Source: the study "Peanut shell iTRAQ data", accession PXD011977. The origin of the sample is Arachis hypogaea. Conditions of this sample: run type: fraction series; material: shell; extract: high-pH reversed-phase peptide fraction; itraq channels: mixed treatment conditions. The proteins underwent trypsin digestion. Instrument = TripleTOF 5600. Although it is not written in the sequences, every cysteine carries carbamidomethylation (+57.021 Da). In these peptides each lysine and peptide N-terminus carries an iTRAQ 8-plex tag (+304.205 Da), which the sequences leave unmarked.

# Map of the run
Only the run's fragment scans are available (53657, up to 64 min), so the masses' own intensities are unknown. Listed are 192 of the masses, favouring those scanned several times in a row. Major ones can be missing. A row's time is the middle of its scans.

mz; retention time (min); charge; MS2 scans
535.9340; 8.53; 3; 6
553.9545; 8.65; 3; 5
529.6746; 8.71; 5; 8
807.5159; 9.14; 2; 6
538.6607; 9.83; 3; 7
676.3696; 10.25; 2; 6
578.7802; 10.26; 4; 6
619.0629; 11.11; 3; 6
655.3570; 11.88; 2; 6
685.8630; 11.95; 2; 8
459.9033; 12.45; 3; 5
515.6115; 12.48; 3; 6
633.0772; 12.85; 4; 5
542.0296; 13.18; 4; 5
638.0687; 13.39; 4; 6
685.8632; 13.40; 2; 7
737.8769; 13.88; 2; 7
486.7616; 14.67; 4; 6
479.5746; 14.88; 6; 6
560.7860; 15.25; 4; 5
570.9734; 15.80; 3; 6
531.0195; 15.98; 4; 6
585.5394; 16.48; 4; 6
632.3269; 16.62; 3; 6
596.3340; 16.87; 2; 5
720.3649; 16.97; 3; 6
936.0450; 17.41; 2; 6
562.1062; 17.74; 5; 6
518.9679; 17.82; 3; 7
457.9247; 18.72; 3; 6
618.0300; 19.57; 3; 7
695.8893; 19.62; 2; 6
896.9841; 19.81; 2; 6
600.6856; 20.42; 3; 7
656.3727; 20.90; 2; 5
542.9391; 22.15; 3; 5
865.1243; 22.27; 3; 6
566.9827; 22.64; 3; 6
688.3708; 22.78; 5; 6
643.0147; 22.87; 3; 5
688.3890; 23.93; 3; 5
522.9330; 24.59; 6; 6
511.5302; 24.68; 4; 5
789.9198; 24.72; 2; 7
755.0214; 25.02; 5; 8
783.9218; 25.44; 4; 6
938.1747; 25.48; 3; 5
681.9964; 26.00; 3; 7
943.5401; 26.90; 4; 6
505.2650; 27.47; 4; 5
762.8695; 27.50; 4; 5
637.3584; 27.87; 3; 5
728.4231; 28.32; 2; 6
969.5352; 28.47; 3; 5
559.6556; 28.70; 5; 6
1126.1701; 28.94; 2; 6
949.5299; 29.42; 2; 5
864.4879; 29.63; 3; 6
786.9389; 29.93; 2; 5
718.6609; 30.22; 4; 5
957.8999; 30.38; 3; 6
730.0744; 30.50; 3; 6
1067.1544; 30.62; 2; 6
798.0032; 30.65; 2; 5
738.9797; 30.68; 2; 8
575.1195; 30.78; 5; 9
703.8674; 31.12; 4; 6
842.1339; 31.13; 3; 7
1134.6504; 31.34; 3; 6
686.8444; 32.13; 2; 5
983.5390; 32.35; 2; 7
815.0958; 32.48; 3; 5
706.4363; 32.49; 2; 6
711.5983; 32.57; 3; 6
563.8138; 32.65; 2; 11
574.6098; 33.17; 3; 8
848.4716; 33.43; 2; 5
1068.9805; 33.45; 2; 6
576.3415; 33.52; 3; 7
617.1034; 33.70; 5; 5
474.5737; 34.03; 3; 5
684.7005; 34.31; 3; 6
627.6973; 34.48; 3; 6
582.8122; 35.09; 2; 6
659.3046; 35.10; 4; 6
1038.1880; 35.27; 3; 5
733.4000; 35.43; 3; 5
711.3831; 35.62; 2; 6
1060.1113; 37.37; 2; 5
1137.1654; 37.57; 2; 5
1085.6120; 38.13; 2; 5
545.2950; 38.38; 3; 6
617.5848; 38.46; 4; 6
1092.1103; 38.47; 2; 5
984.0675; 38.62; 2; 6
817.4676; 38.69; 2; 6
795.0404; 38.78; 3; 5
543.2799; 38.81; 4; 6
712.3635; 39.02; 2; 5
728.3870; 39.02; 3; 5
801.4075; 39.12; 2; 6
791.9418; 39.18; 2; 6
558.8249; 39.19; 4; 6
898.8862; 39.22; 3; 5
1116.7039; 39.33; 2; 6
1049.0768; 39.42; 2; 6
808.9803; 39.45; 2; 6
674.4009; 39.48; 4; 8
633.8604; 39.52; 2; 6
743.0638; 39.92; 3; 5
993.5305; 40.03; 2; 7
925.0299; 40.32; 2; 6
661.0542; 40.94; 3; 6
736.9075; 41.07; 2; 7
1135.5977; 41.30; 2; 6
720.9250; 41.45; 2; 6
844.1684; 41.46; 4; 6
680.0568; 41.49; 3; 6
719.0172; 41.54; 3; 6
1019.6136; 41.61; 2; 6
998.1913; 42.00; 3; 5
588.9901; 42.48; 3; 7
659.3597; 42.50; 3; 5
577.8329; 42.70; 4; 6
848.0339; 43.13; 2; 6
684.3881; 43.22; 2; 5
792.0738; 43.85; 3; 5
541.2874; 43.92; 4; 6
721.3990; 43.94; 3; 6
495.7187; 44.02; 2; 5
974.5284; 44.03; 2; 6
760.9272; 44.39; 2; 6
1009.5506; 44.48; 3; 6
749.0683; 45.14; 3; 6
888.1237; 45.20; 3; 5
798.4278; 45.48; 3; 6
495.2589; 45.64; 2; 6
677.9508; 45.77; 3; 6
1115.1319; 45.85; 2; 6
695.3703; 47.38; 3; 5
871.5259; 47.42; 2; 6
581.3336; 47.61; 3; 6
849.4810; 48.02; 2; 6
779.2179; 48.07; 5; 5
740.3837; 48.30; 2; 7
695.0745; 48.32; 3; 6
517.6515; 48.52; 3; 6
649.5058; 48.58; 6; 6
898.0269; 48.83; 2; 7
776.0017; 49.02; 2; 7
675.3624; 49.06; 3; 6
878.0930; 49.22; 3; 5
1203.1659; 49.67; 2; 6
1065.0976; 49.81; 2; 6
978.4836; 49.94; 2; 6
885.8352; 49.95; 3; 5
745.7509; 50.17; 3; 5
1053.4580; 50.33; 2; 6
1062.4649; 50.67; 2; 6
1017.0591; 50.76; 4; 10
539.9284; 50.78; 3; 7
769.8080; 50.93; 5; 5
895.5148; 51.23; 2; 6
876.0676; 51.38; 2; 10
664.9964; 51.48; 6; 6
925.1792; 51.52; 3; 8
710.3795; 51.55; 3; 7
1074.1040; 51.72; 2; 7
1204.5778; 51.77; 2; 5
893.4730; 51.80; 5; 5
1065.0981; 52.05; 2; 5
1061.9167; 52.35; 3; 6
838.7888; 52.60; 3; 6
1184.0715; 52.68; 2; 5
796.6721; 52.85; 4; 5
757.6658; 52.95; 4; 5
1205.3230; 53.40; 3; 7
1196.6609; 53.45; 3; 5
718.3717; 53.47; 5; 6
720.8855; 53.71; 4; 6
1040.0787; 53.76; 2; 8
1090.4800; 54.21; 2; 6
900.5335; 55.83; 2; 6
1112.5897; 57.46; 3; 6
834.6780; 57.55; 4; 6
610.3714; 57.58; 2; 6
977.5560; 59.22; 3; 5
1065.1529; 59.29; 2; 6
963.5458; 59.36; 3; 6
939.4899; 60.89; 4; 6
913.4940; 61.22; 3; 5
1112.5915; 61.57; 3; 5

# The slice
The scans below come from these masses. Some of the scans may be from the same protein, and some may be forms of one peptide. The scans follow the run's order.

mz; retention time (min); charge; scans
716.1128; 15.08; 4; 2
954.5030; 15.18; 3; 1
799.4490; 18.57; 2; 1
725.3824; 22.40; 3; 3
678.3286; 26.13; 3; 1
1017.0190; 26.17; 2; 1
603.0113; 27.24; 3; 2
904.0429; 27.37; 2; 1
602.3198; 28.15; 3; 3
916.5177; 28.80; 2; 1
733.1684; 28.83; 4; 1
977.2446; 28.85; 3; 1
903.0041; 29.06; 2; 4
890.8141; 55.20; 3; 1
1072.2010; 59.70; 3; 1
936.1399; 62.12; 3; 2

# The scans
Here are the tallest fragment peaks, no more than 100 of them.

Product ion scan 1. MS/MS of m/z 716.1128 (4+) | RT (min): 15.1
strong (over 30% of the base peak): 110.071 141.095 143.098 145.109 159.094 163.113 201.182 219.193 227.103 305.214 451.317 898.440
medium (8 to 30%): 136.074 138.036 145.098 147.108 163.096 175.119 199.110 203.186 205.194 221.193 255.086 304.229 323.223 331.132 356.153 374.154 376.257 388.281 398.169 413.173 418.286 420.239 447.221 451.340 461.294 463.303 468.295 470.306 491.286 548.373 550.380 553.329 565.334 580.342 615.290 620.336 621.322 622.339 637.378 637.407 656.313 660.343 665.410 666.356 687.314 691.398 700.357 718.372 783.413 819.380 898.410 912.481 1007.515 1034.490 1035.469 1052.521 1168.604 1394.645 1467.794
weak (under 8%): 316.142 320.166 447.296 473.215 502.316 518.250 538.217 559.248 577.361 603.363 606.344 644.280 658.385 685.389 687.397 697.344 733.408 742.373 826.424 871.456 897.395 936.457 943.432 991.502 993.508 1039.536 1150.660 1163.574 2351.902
Top candidate: WEYDHKPEEGSEEWK - 0.99
From: coproporphyrinogen oxidase (Ahy_B07g088937, A0A444YFW7)
Fragment matches: 110.071: imm. H | 136.074: imm. Y | 159.094: imm. W | 305.214: cleaved tag | 451.317: y1 | 463.303: a1 | 491.286: b1 | 518.250: b5(2+) | 620.336: b2 | 637.407: y2 | 742.373: b13(3+) | 783.413: b3 | 898.410: b4 | 1035.469: b5 | 1039.536: y6 | 1467.794: b6

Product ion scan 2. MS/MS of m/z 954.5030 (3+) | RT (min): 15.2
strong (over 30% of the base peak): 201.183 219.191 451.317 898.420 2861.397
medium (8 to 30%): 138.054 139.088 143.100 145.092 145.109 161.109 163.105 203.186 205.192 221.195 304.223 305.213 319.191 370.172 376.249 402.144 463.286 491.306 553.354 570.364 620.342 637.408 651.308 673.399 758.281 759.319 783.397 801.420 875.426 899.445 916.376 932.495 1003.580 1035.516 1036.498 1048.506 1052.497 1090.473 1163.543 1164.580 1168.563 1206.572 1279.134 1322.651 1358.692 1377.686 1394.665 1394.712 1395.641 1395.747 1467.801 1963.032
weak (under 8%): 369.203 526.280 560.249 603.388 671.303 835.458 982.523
The same neutral mass as scan 1, at another charge and at about the same time. Shared peaks include scan 1's b2, b3, b4, b6, y1 and y2.
Top candidate: WEYDHKPEEGSEEWK - 0.99
From: coproporphyrinogen oxidase (Ahy_B07g088937, A0A444YFW7)
Fragment matches: 305.213: cleaved tag | 451.317: y1 | 620.342: b2 | 637.408: y2 | 783.397: b3 | 898.420: b4 | 982.523: y5 | 1048.506: b12(2+) | 1168.563: y7 | 1394.665: y9 | 1467.801: b6

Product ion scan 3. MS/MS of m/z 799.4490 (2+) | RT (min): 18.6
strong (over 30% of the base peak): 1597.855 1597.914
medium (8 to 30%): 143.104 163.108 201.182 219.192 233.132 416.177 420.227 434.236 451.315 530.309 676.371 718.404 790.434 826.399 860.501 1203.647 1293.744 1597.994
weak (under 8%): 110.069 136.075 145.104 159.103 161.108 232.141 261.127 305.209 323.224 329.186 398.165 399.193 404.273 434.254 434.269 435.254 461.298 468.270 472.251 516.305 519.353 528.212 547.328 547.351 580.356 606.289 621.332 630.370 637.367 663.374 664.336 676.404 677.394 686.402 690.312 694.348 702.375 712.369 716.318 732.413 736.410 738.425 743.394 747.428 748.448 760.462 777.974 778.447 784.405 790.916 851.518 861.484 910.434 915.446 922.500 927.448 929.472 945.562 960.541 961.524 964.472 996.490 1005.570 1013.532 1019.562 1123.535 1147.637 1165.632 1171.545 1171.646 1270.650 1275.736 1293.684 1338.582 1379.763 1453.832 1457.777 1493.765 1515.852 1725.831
Top candidate: EIEAITGEK - 0.90
From: Galactokinase (Ahy_A01g001101, A0A445EM30)
Fragment matches: 305.209: cleaved tag | 434.254: b1 | 451.315: y1 | 519.353: a2 | 580.356: y2 | 676.371: b3 | 738.425: y4 | 747.428: b4 | 851.518: y5 | 860.501: b5 | 1147.637: b8 | 1597.914: parent

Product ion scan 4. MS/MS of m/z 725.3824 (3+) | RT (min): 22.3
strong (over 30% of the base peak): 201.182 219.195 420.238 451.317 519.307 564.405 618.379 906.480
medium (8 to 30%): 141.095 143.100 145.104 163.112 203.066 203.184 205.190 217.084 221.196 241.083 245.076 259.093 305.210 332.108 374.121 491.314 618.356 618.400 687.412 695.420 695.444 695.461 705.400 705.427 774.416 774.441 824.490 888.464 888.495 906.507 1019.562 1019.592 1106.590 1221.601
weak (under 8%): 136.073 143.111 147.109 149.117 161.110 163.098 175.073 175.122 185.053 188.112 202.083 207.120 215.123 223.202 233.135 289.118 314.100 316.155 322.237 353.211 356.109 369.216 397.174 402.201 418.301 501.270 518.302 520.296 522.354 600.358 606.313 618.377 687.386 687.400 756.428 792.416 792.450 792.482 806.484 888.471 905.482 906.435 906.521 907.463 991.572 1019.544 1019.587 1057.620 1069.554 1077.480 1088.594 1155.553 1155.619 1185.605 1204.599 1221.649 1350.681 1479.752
Top candidate: DVVSSNLSDEEMLK - 0.99
From: Galactokinase (Ahy_A01g001101, A0A445EM30)
Fragment matches: 185.053: int SD-H2O | 202.083: int SN | 203.066: int SD | 241.083: int EE-H2O | 245.076: int DE | 259.093: int EE | 314.100: int SDE-H2O | 332.108: int SDE | 356.109: int DEE-H2O | 374.121: int DEE | 402.201: int SSNL | 420.238: b1 | 451.317: y1 | 491.314: a2 | 519.307: b2 | 564.405: y2 | 600.358: b3-H2O | 618.377: b3 | 687.400: b4-H2O | 695.444: y3 | 705.400: b4 | 774.441: b5-H2O | 792.450: b5 | 806.484: y4-H2O | 824.490: y4 | 888.471: b6-H2O | 906.480: b6 | 991.572: a7 | 1019.562: b7 | 1088.594: b8-H2O | 1106.590: b8 | 1204.599: b9-NH3 | 1221.649: b9 | 1350.681: b10

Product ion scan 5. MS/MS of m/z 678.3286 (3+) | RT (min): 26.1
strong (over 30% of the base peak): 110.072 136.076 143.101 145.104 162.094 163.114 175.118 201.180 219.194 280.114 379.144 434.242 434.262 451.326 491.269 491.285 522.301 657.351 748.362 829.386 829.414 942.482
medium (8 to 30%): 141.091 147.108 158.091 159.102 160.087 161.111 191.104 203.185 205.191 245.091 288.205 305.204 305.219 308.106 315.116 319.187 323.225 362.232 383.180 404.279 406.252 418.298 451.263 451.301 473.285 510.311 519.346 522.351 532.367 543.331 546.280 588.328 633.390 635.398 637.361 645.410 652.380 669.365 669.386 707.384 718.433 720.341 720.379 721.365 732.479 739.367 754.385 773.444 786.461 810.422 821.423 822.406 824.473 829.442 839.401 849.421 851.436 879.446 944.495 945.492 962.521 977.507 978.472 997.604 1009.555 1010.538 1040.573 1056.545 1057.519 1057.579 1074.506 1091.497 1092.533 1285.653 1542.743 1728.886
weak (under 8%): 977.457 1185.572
Top candidate: EGPCTQNICFAYLR - 0.99
From: Embryo-specific protein (Ahy_A05g023888, A0A445D4R8)
Fragment matches: 136.076: imm. Y | 158.091: y1-NH3 | 175.118: y1 | 288.205: y2 | 379.144: int CFA | 434.242: y3-NH3 | 434.262: b1 | 451.263: y3 | 491.269: b2 | 522.301: y4 | 588.328: b3 | 669.365: y5 | 748.362: b4 | 829.414: y6 | 849.421: b5 | 942.482: y7 | 977.457: b6 | 1056.545: y8 | 1091.497: b7 | 1285.653: y10 | 1542.743: y12

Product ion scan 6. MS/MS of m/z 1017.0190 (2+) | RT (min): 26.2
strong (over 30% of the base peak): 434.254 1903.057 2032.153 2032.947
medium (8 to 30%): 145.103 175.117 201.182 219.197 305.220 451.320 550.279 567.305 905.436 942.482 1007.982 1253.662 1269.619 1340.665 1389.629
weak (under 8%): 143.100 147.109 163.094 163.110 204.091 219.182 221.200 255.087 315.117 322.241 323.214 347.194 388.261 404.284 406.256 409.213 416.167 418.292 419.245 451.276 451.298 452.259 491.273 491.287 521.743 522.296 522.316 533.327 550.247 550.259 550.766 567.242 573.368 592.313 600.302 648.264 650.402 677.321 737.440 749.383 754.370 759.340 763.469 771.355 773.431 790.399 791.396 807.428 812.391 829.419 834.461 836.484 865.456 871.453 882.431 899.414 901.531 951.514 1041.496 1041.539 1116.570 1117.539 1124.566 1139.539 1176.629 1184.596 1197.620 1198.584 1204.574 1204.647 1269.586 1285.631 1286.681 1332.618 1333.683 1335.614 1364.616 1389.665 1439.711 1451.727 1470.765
Same neutral mass as scan 5, at another charge and at about the same time. Shared peaks include that scan's b1, b2, y1, y4, y7 and y10.
Top candidate: EGPCTQNICFAYLR - 0.90
From: Embryo-specific protein (Ahy_A05g023888, A0A445D4R8)
Fragment matches: 175.117: y1 | 406.256: a1 | 434.254: b1 | 491.273: b2 | 522.296: y4 | 942.482: y7 | 1007.982: parent-H2O(2+) | 1184.596: y9 | 1204.574: b8 | 1285.631: y10 | 1364.616: b9

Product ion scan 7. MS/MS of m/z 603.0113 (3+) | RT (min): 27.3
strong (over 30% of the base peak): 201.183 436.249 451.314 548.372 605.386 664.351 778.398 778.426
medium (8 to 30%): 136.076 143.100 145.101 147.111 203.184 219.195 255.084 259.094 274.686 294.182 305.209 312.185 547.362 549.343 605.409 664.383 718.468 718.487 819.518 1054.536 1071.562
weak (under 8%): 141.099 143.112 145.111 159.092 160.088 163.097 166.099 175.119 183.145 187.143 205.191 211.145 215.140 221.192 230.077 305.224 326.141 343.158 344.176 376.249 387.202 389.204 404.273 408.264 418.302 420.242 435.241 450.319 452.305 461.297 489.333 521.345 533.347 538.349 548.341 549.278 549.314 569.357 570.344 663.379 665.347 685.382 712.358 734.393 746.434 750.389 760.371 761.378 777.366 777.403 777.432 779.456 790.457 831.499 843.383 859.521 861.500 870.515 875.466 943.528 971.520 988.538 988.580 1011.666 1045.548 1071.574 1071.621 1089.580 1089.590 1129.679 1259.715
Top candidate: MIDNPLTLGPK - 0.99
From: Dirigent protein (Ahy_B02g061375, A0A445AKX5)
Fragment matches: 230.077: int DN | 274.686: y2(2+) | 305.209: cleaved tag | 343.158: int IDN | 420.242: y9(3+) | 436.249: b1 | 451.314: y1 | 521.345: a2 | 548.372: y2 | 549.343: b2 | 605.386: y3 | 664.351: b3 | 718.468: y4 | 761.378: b4-NH3 | 778.398: b4 | 819.518: y5 | 875.466: b5 | 971.520: b6-NH3 | 988.538: b6 | 1071.574: b7-H2O | 1089.590: b7

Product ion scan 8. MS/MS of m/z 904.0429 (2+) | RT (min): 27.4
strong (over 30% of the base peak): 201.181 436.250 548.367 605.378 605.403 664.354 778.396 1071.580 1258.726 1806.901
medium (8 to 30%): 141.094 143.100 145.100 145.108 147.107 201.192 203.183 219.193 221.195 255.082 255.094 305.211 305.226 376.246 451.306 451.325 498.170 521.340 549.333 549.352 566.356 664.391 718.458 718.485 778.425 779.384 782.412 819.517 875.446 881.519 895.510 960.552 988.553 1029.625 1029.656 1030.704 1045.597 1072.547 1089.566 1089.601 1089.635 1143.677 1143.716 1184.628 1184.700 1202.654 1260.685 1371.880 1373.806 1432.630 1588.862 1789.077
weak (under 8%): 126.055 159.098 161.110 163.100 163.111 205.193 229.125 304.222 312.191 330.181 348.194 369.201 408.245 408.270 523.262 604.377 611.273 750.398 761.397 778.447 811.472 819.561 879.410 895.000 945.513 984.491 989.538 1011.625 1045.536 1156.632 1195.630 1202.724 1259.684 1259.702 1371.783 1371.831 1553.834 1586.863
Same neutral mass as scan 7, at another charge and at about the same time. Recurring here: scan 7's b4, b5, b6, b7, y1, y2, y4 and y5.
Top candidate: MIDNPLTLGPK - 0.99
From: Dirigent protein (Ahy_B02g061375, A0A445AKX5)
Fragment matches: 305.211: cleaved tag | 312.191: int PLT | 436.250: b1 | 451.325: y1 | 521.340: a2 | 548.367: y2 | 549.333: b2 | 605.403: y3 | 664.354: b3 | 718.485: y4 | 778.396: b4 | 819.517: y5 | 875.446: b5 | 895.510: parent-NH3(2+) | 988.553: b6 | 1029.656: y7 | 1071.580: b7-H2O | 1072.547: b7-NH3 | 1089.601: b7 | 1143.716: y8 | 1202.654: b8 | 1258.726: y9 | 1259.702: b9 | 1371.831: y10

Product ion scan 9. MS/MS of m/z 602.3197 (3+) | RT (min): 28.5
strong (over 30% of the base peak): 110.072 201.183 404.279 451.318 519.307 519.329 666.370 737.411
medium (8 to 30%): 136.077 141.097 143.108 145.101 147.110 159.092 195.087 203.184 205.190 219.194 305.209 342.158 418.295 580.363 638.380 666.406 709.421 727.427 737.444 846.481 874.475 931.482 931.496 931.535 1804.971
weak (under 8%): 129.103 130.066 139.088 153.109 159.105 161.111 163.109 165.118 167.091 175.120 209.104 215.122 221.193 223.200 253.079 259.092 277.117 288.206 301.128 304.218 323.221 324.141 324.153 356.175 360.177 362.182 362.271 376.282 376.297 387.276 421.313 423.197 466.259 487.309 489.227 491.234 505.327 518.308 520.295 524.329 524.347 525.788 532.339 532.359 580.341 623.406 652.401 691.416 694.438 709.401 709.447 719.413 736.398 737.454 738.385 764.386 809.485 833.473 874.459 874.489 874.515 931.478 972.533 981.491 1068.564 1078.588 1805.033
Top candidate: VDFAHGFFEK - 0.99
From: 60s ribosomal protein L1 (Ahy_A09g041646, A0A0A6ZDS7)
Fragment matches: 110.072: imm. H | 167.091: int HG-CO | 195.087: int HG | 209.104: int AH | 277.117: int FE | 342.158: int HGF | 376.282: a1 | 404.279: b1 | 451.318: y1 | 466.259: b6(2+) | 489.227: int HGFF | 519.307: b2 | 525.788: y6-H2O(2+) | 580.363: y2 | 638.380: a3 | 666.370: b3 | 709.421: y3-H2O | 719.413: b4-H2O | 727.427: y3 | 737.411: b4 | 846.481: a5 | 874.475: b5 | 874.489: y4 | 931.496: b6 | 931.535: y5 | 1068.564: y6 | 1804.971: parent

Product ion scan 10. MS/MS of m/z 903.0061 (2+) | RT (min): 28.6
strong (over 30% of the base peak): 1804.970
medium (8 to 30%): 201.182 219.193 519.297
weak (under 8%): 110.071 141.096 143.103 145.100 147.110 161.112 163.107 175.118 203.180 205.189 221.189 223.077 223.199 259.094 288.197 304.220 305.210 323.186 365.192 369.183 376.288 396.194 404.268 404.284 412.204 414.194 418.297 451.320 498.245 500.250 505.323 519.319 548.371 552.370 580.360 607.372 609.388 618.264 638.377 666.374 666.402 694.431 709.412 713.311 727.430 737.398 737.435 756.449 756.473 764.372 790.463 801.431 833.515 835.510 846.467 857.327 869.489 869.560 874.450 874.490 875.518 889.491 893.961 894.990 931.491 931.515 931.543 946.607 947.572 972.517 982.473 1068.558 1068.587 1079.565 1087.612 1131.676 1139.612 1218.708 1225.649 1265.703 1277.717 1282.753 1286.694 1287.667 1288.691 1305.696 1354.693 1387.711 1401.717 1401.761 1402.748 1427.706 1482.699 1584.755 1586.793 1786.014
Same neutral mass as scan 9, in a different charge state and at about the same time. Recurring here: scan 9's b3, b6, y1, y2, y3, y4, y5 and y6.
Top candidate: VDFAHGFFEK - 0.99
From: 60s ribosomal protein L1 (Ahy_A09g041646, A0A0A6ZDS7)
Fragment matches: 110.071: imm. H | 376.288: a1 | 404.284: b1 | 451.320: y1 | 580.360: y2 | 638.377: a3 | 666.374: b3 | 709.412: y3-H2O | 727.430: y3 | 874.490: y4 | 931.491: b6 | 931.515: y5 | 1068.587: y6 | 1139.612: y7 | 1225.649: b8 | 1286.694: y8 | 1354.693: b9 | 1401.717: y9

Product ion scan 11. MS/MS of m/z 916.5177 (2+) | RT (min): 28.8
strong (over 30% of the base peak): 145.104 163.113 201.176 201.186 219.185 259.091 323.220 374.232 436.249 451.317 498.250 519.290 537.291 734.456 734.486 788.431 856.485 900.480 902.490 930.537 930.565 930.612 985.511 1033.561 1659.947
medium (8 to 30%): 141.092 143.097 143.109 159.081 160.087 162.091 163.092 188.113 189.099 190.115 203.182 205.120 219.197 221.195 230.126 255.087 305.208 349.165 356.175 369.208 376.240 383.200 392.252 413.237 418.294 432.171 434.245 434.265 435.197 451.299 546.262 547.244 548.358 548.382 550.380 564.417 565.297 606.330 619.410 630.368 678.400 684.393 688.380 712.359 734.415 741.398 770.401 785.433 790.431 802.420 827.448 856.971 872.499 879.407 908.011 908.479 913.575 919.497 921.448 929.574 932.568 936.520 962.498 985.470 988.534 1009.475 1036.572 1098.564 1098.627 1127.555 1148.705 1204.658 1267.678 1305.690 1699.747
Top candidate: MTFTAEIPSVK - 0.65
From: BEACH-type PH domain-containing protein (Ahy_B04g071766, A0A444ZLJ8), if the peptide is right
Fragment matches: 305.208: cleaved tag | 436.249: b1 | 451.317: y1 | 519.290: b2-H2O | 537.291: b2 | 550.380: y2 | 619.410: y3-H2O | 734.456: y4 | 908.011: parent-NH3(2+) | 985.511: b6 | 1098.564: b7 | 1148.705: y8

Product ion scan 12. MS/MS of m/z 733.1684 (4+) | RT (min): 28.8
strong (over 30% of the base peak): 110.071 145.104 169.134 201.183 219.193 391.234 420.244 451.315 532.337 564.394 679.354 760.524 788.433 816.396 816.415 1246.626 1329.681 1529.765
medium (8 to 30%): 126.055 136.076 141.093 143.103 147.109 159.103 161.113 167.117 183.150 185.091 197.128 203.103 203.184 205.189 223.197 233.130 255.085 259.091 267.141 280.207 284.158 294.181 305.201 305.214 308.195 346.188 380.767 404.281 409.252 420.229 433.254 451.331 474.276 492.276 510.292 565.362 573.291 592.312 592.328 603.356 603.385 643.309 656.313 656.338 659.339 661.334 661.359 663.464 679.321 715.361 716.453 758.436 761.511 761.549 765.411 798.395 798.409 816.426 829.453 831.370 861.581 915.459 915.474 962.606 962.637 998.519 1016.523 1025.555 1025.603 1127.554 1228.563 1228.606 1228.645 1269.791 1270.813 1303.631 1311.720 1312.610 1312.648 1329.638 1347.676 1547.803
Top candidate: DATSHVTETTVTLPPITTPVIK - 0.99
From: Uncharacterized protein (Ahy_A09g046218, A0A445BP91)
Fragment matches: 110.071: imm. H | 169.134: int PV-CO | 185.091: int TT-H2O | 197.128: int PV | 203.103: int TT | 305.214: cleaved tag | 308.195: int LPP | 380.767: y4(2+) | 420.244: b1 | 451.315: y1 | 510.292: int PPITT | 564.394: y2 | 573.291: b8(2+) | 592.328: b3 | 661.334: b4-H2O | 663.464: y3 | 679.354: b4 | 760.524: y4 | 798.409: b5-H2O | 816.415: b5 | 861.581: y5 | 915.474: b6 | 962.606: y6 | 998.519: b7-H2O | 1016.523: b7 | 1127.554: b8-H2O | 1228.606: b9-H2O | 1246.626: b9 | 1269.791: y9 | 1329.638: b10-H2O | 1347.676: b10 | 1529.765: b12-H2O | 1547.803: b12

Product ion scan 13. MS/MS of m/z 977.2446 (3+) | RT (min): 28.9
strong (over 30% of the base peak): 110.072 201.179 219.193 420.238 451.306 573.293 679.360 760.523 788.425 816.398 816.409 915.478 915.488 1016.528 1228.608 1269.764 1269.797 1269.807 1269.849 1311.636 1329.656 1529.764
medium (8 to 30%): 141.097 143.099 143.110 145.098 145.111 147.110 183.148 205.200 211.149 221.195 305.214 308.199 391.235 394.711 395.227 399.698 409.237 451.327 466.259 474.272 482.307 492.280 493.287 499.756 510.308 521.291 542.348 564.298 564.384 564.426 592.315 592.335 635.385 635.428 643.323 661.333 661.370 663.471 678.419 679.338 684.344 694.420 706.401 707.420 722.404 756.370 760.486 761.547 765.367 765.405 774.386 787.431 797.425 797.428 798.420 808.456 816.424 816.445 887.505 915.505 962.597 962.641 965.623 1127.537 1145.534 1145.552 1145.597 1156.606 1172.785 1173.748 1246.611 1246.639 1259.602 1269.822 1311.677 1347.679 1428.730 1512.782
Same neutral mass as scan 12, at another charge and at about the same time. Shared peaks include that scan's b6, b7, b8(2+), b9, b10, y3, y4 and y9.
Top candidate: DATSHVTETTVTLPPITTPVIK - 0.99
From: Uncharacterized protein (Ahy_A09g046218, A0A445BP91)
Fragment matches: 110.072: imm. H | 305.214: cleaved tag | 399.698: b5-H2O(2+) | 420.238: b1 | 499.756: b7-H2O(2+) | 573.293: b8(2+) | 592.315: b3 | 663.471: y3 | 679.360: b4 | 760.523: y4 | 765.405: b12-H2O(2+) | 774.386: b12(2+) | 798.420: b5-H2O | 816.409: b5 | 915.488: b6 | 1016.528: b7 | 1145.552: b8 | 1228.608: b9-H2O | 1246.611: b9 | 1269.807: y9 | 1329.656: b10-H2O | 1347.679: b10 | 1428.730: b11-H2O | 1529.764: b12-H2O

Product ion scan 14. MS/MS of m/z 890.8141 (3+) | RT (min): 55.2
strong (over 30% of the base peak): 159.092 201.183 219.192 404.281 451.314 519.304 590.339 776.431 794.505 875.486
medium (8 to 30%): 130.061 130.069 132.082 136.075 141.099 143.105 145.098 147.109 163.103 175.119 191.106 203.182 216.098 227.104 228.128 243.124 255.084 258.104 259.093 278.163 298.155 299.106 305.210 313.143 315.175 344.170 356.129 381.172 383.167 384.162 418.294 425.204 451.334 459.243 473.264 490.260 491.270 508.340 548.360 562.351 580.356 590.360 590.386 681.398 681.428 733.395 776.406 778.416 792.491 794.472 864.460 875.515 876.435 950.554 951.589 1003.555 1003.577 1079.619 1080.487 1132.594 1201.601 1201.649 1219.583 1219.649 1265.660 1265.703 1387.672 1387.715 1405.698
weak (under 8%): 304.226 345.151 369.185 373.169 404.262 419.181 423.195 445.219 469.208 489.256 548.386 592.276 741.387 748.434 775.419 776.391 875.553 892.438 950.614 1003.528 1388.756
Top candidate: VDAWVQESWWEGVITEK - 0.99
From: Agenet domain-containing protein (Ahy_B05g078990, A0A444Z8R7)
Fragment matches: 159.092: imm. W | 305.210: cleaved tag | 404.281: b1 | 451.314: y1 | 519.304: b2 | 562.351: a3 | 580.356: y2 | 590.339: b3 | 681.398: y3 | 776.431: b4 | 794.505: y4 | 875.486: b5 | 875.553: y5-H2O | 1003.555: b6 | 1079.619: y7 | 1132.594: b7 | 1201.601: b8-H2O | 1219.649: b8 | 1265.703: y8 | 1387.715: b9-H2O | 1405.698: b9

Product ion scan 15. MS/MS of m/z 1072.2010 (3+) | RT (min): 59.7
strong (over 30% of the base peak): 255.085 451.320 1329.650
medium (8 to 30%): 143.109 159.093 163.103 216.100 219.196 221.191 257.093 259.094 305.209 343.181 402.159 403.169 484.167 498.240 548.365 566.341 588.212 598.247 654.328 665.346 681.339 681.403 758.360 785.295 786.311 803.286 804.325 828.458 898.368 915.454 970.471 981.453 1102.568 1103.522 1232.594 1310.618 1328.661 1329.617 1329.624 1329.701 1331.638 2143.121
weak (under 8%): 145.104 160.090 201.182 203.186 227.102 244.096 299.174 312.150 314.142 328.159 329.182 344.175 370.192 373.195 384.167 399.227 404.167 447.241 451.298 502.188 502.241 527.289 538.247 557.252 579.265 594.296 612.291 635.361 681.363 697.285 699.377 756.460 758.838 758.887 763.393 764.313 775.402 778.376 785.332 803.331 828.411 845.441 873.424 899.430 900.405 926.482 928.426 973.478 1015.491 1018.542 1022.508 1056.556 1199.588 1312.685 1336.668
Top candidate: unidentified

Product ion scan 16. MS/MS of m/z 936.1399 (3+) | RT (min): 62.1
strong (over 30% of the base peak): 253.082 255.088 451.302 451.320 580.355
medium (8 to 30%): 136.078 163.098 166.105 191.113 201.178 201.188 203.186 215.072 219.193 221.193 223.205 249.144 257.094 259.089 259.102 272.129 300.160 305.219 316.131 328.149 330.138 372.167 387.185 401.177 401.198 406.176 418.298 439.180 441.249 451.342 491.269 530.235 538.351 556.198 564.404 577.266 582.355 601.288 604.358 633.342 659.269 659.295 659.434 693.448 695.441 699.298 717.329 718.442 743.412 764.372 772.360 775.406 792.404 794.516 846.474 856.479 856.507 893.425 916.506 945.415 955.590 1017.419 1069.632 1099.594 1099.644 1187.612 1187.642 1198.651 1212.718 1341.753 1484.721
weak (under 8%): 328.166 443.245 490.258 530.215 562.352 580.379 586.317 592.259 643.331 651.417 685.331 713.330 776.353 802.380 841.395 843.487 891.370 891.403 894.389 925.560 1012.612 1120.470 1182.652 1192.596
Top candidate: unassigned

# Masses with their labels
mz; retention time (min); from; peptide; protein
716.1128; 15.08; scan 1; WEYDHKPEEGSEEWK; coproporphyrinogen oxidase (A0A444YFW7)
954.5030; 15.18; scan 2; WEYDHKPEEGSEEWK; coproporphyrinogen oxidase (A0A444YFW7)
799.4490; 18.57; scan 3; EIEAITGEK; Galactokinase (A0A445EM30)
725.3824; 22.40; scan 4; DVVSSNLSDEEMLK; Galactokinase (A0A445EM30)
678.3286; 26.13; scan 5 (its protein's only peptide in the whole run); EGPCTQNICFAYLR; Embryo-specific protein (A0A445D4R8) (rests on one peptide)
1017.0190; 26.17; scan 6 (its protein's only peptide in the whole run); EGPCTQNICFAYLR; Embryo-specific protein (A0A445D4R8) (rests on one peptide)
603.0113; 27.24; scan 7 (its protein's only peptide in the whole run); MIDNPLTLGPK; Dirigent protein (A0A445AKX5) (rests on one peptide)
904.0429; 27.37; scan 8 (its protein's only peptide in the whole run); MIDNPLTLGPK; Dirigent protein (A0A445AKX5) (rests on one peptide)
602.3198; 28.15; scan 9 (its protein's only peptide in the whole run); VDFAHGFFEK; 60s ribosomal protein L1 (A0A0A6ZDS7) (rests on one peptide)
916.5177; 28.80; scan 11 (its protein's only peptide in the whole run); MTFTAEIPSVK (uncertain); BEACH-type PH domain-containing protein (A0A444ZLJ8), if the peptide is right (rests on one peptide)
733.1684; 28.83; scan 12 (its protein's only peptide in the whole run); DATSHVTETTVTLPPITTPVIK; Uncharacterized protein (A0A445BP91) (rests on one peptide)
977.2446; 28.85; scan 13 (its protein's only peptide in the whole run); DATSHVTETTVTLPPITTPVIK; Uncharacterized protein (A0A445BP91) (rests on one peptide)
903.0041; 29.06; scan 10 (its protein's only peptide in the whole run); VDFAHGFFEK; 60s ribosomal protein L1 (A0A0A6ZDS7) (rests on one peptide)
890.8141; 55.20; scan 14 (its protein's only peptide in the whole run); VDAWVQESWWEGVITEK; Agenet domain-containing protein (A0A444Z8R7) (rests on one peptide)
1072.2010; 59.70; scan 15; unknown; -
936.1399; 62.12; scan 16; unknown; -

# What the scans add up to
- Scans 3 and 4: 2 peptides of Galactokinase (Ahy_A01g001101, A0A445EM30). These scans cover residues 331-339 and 381-394 of its 497 residues.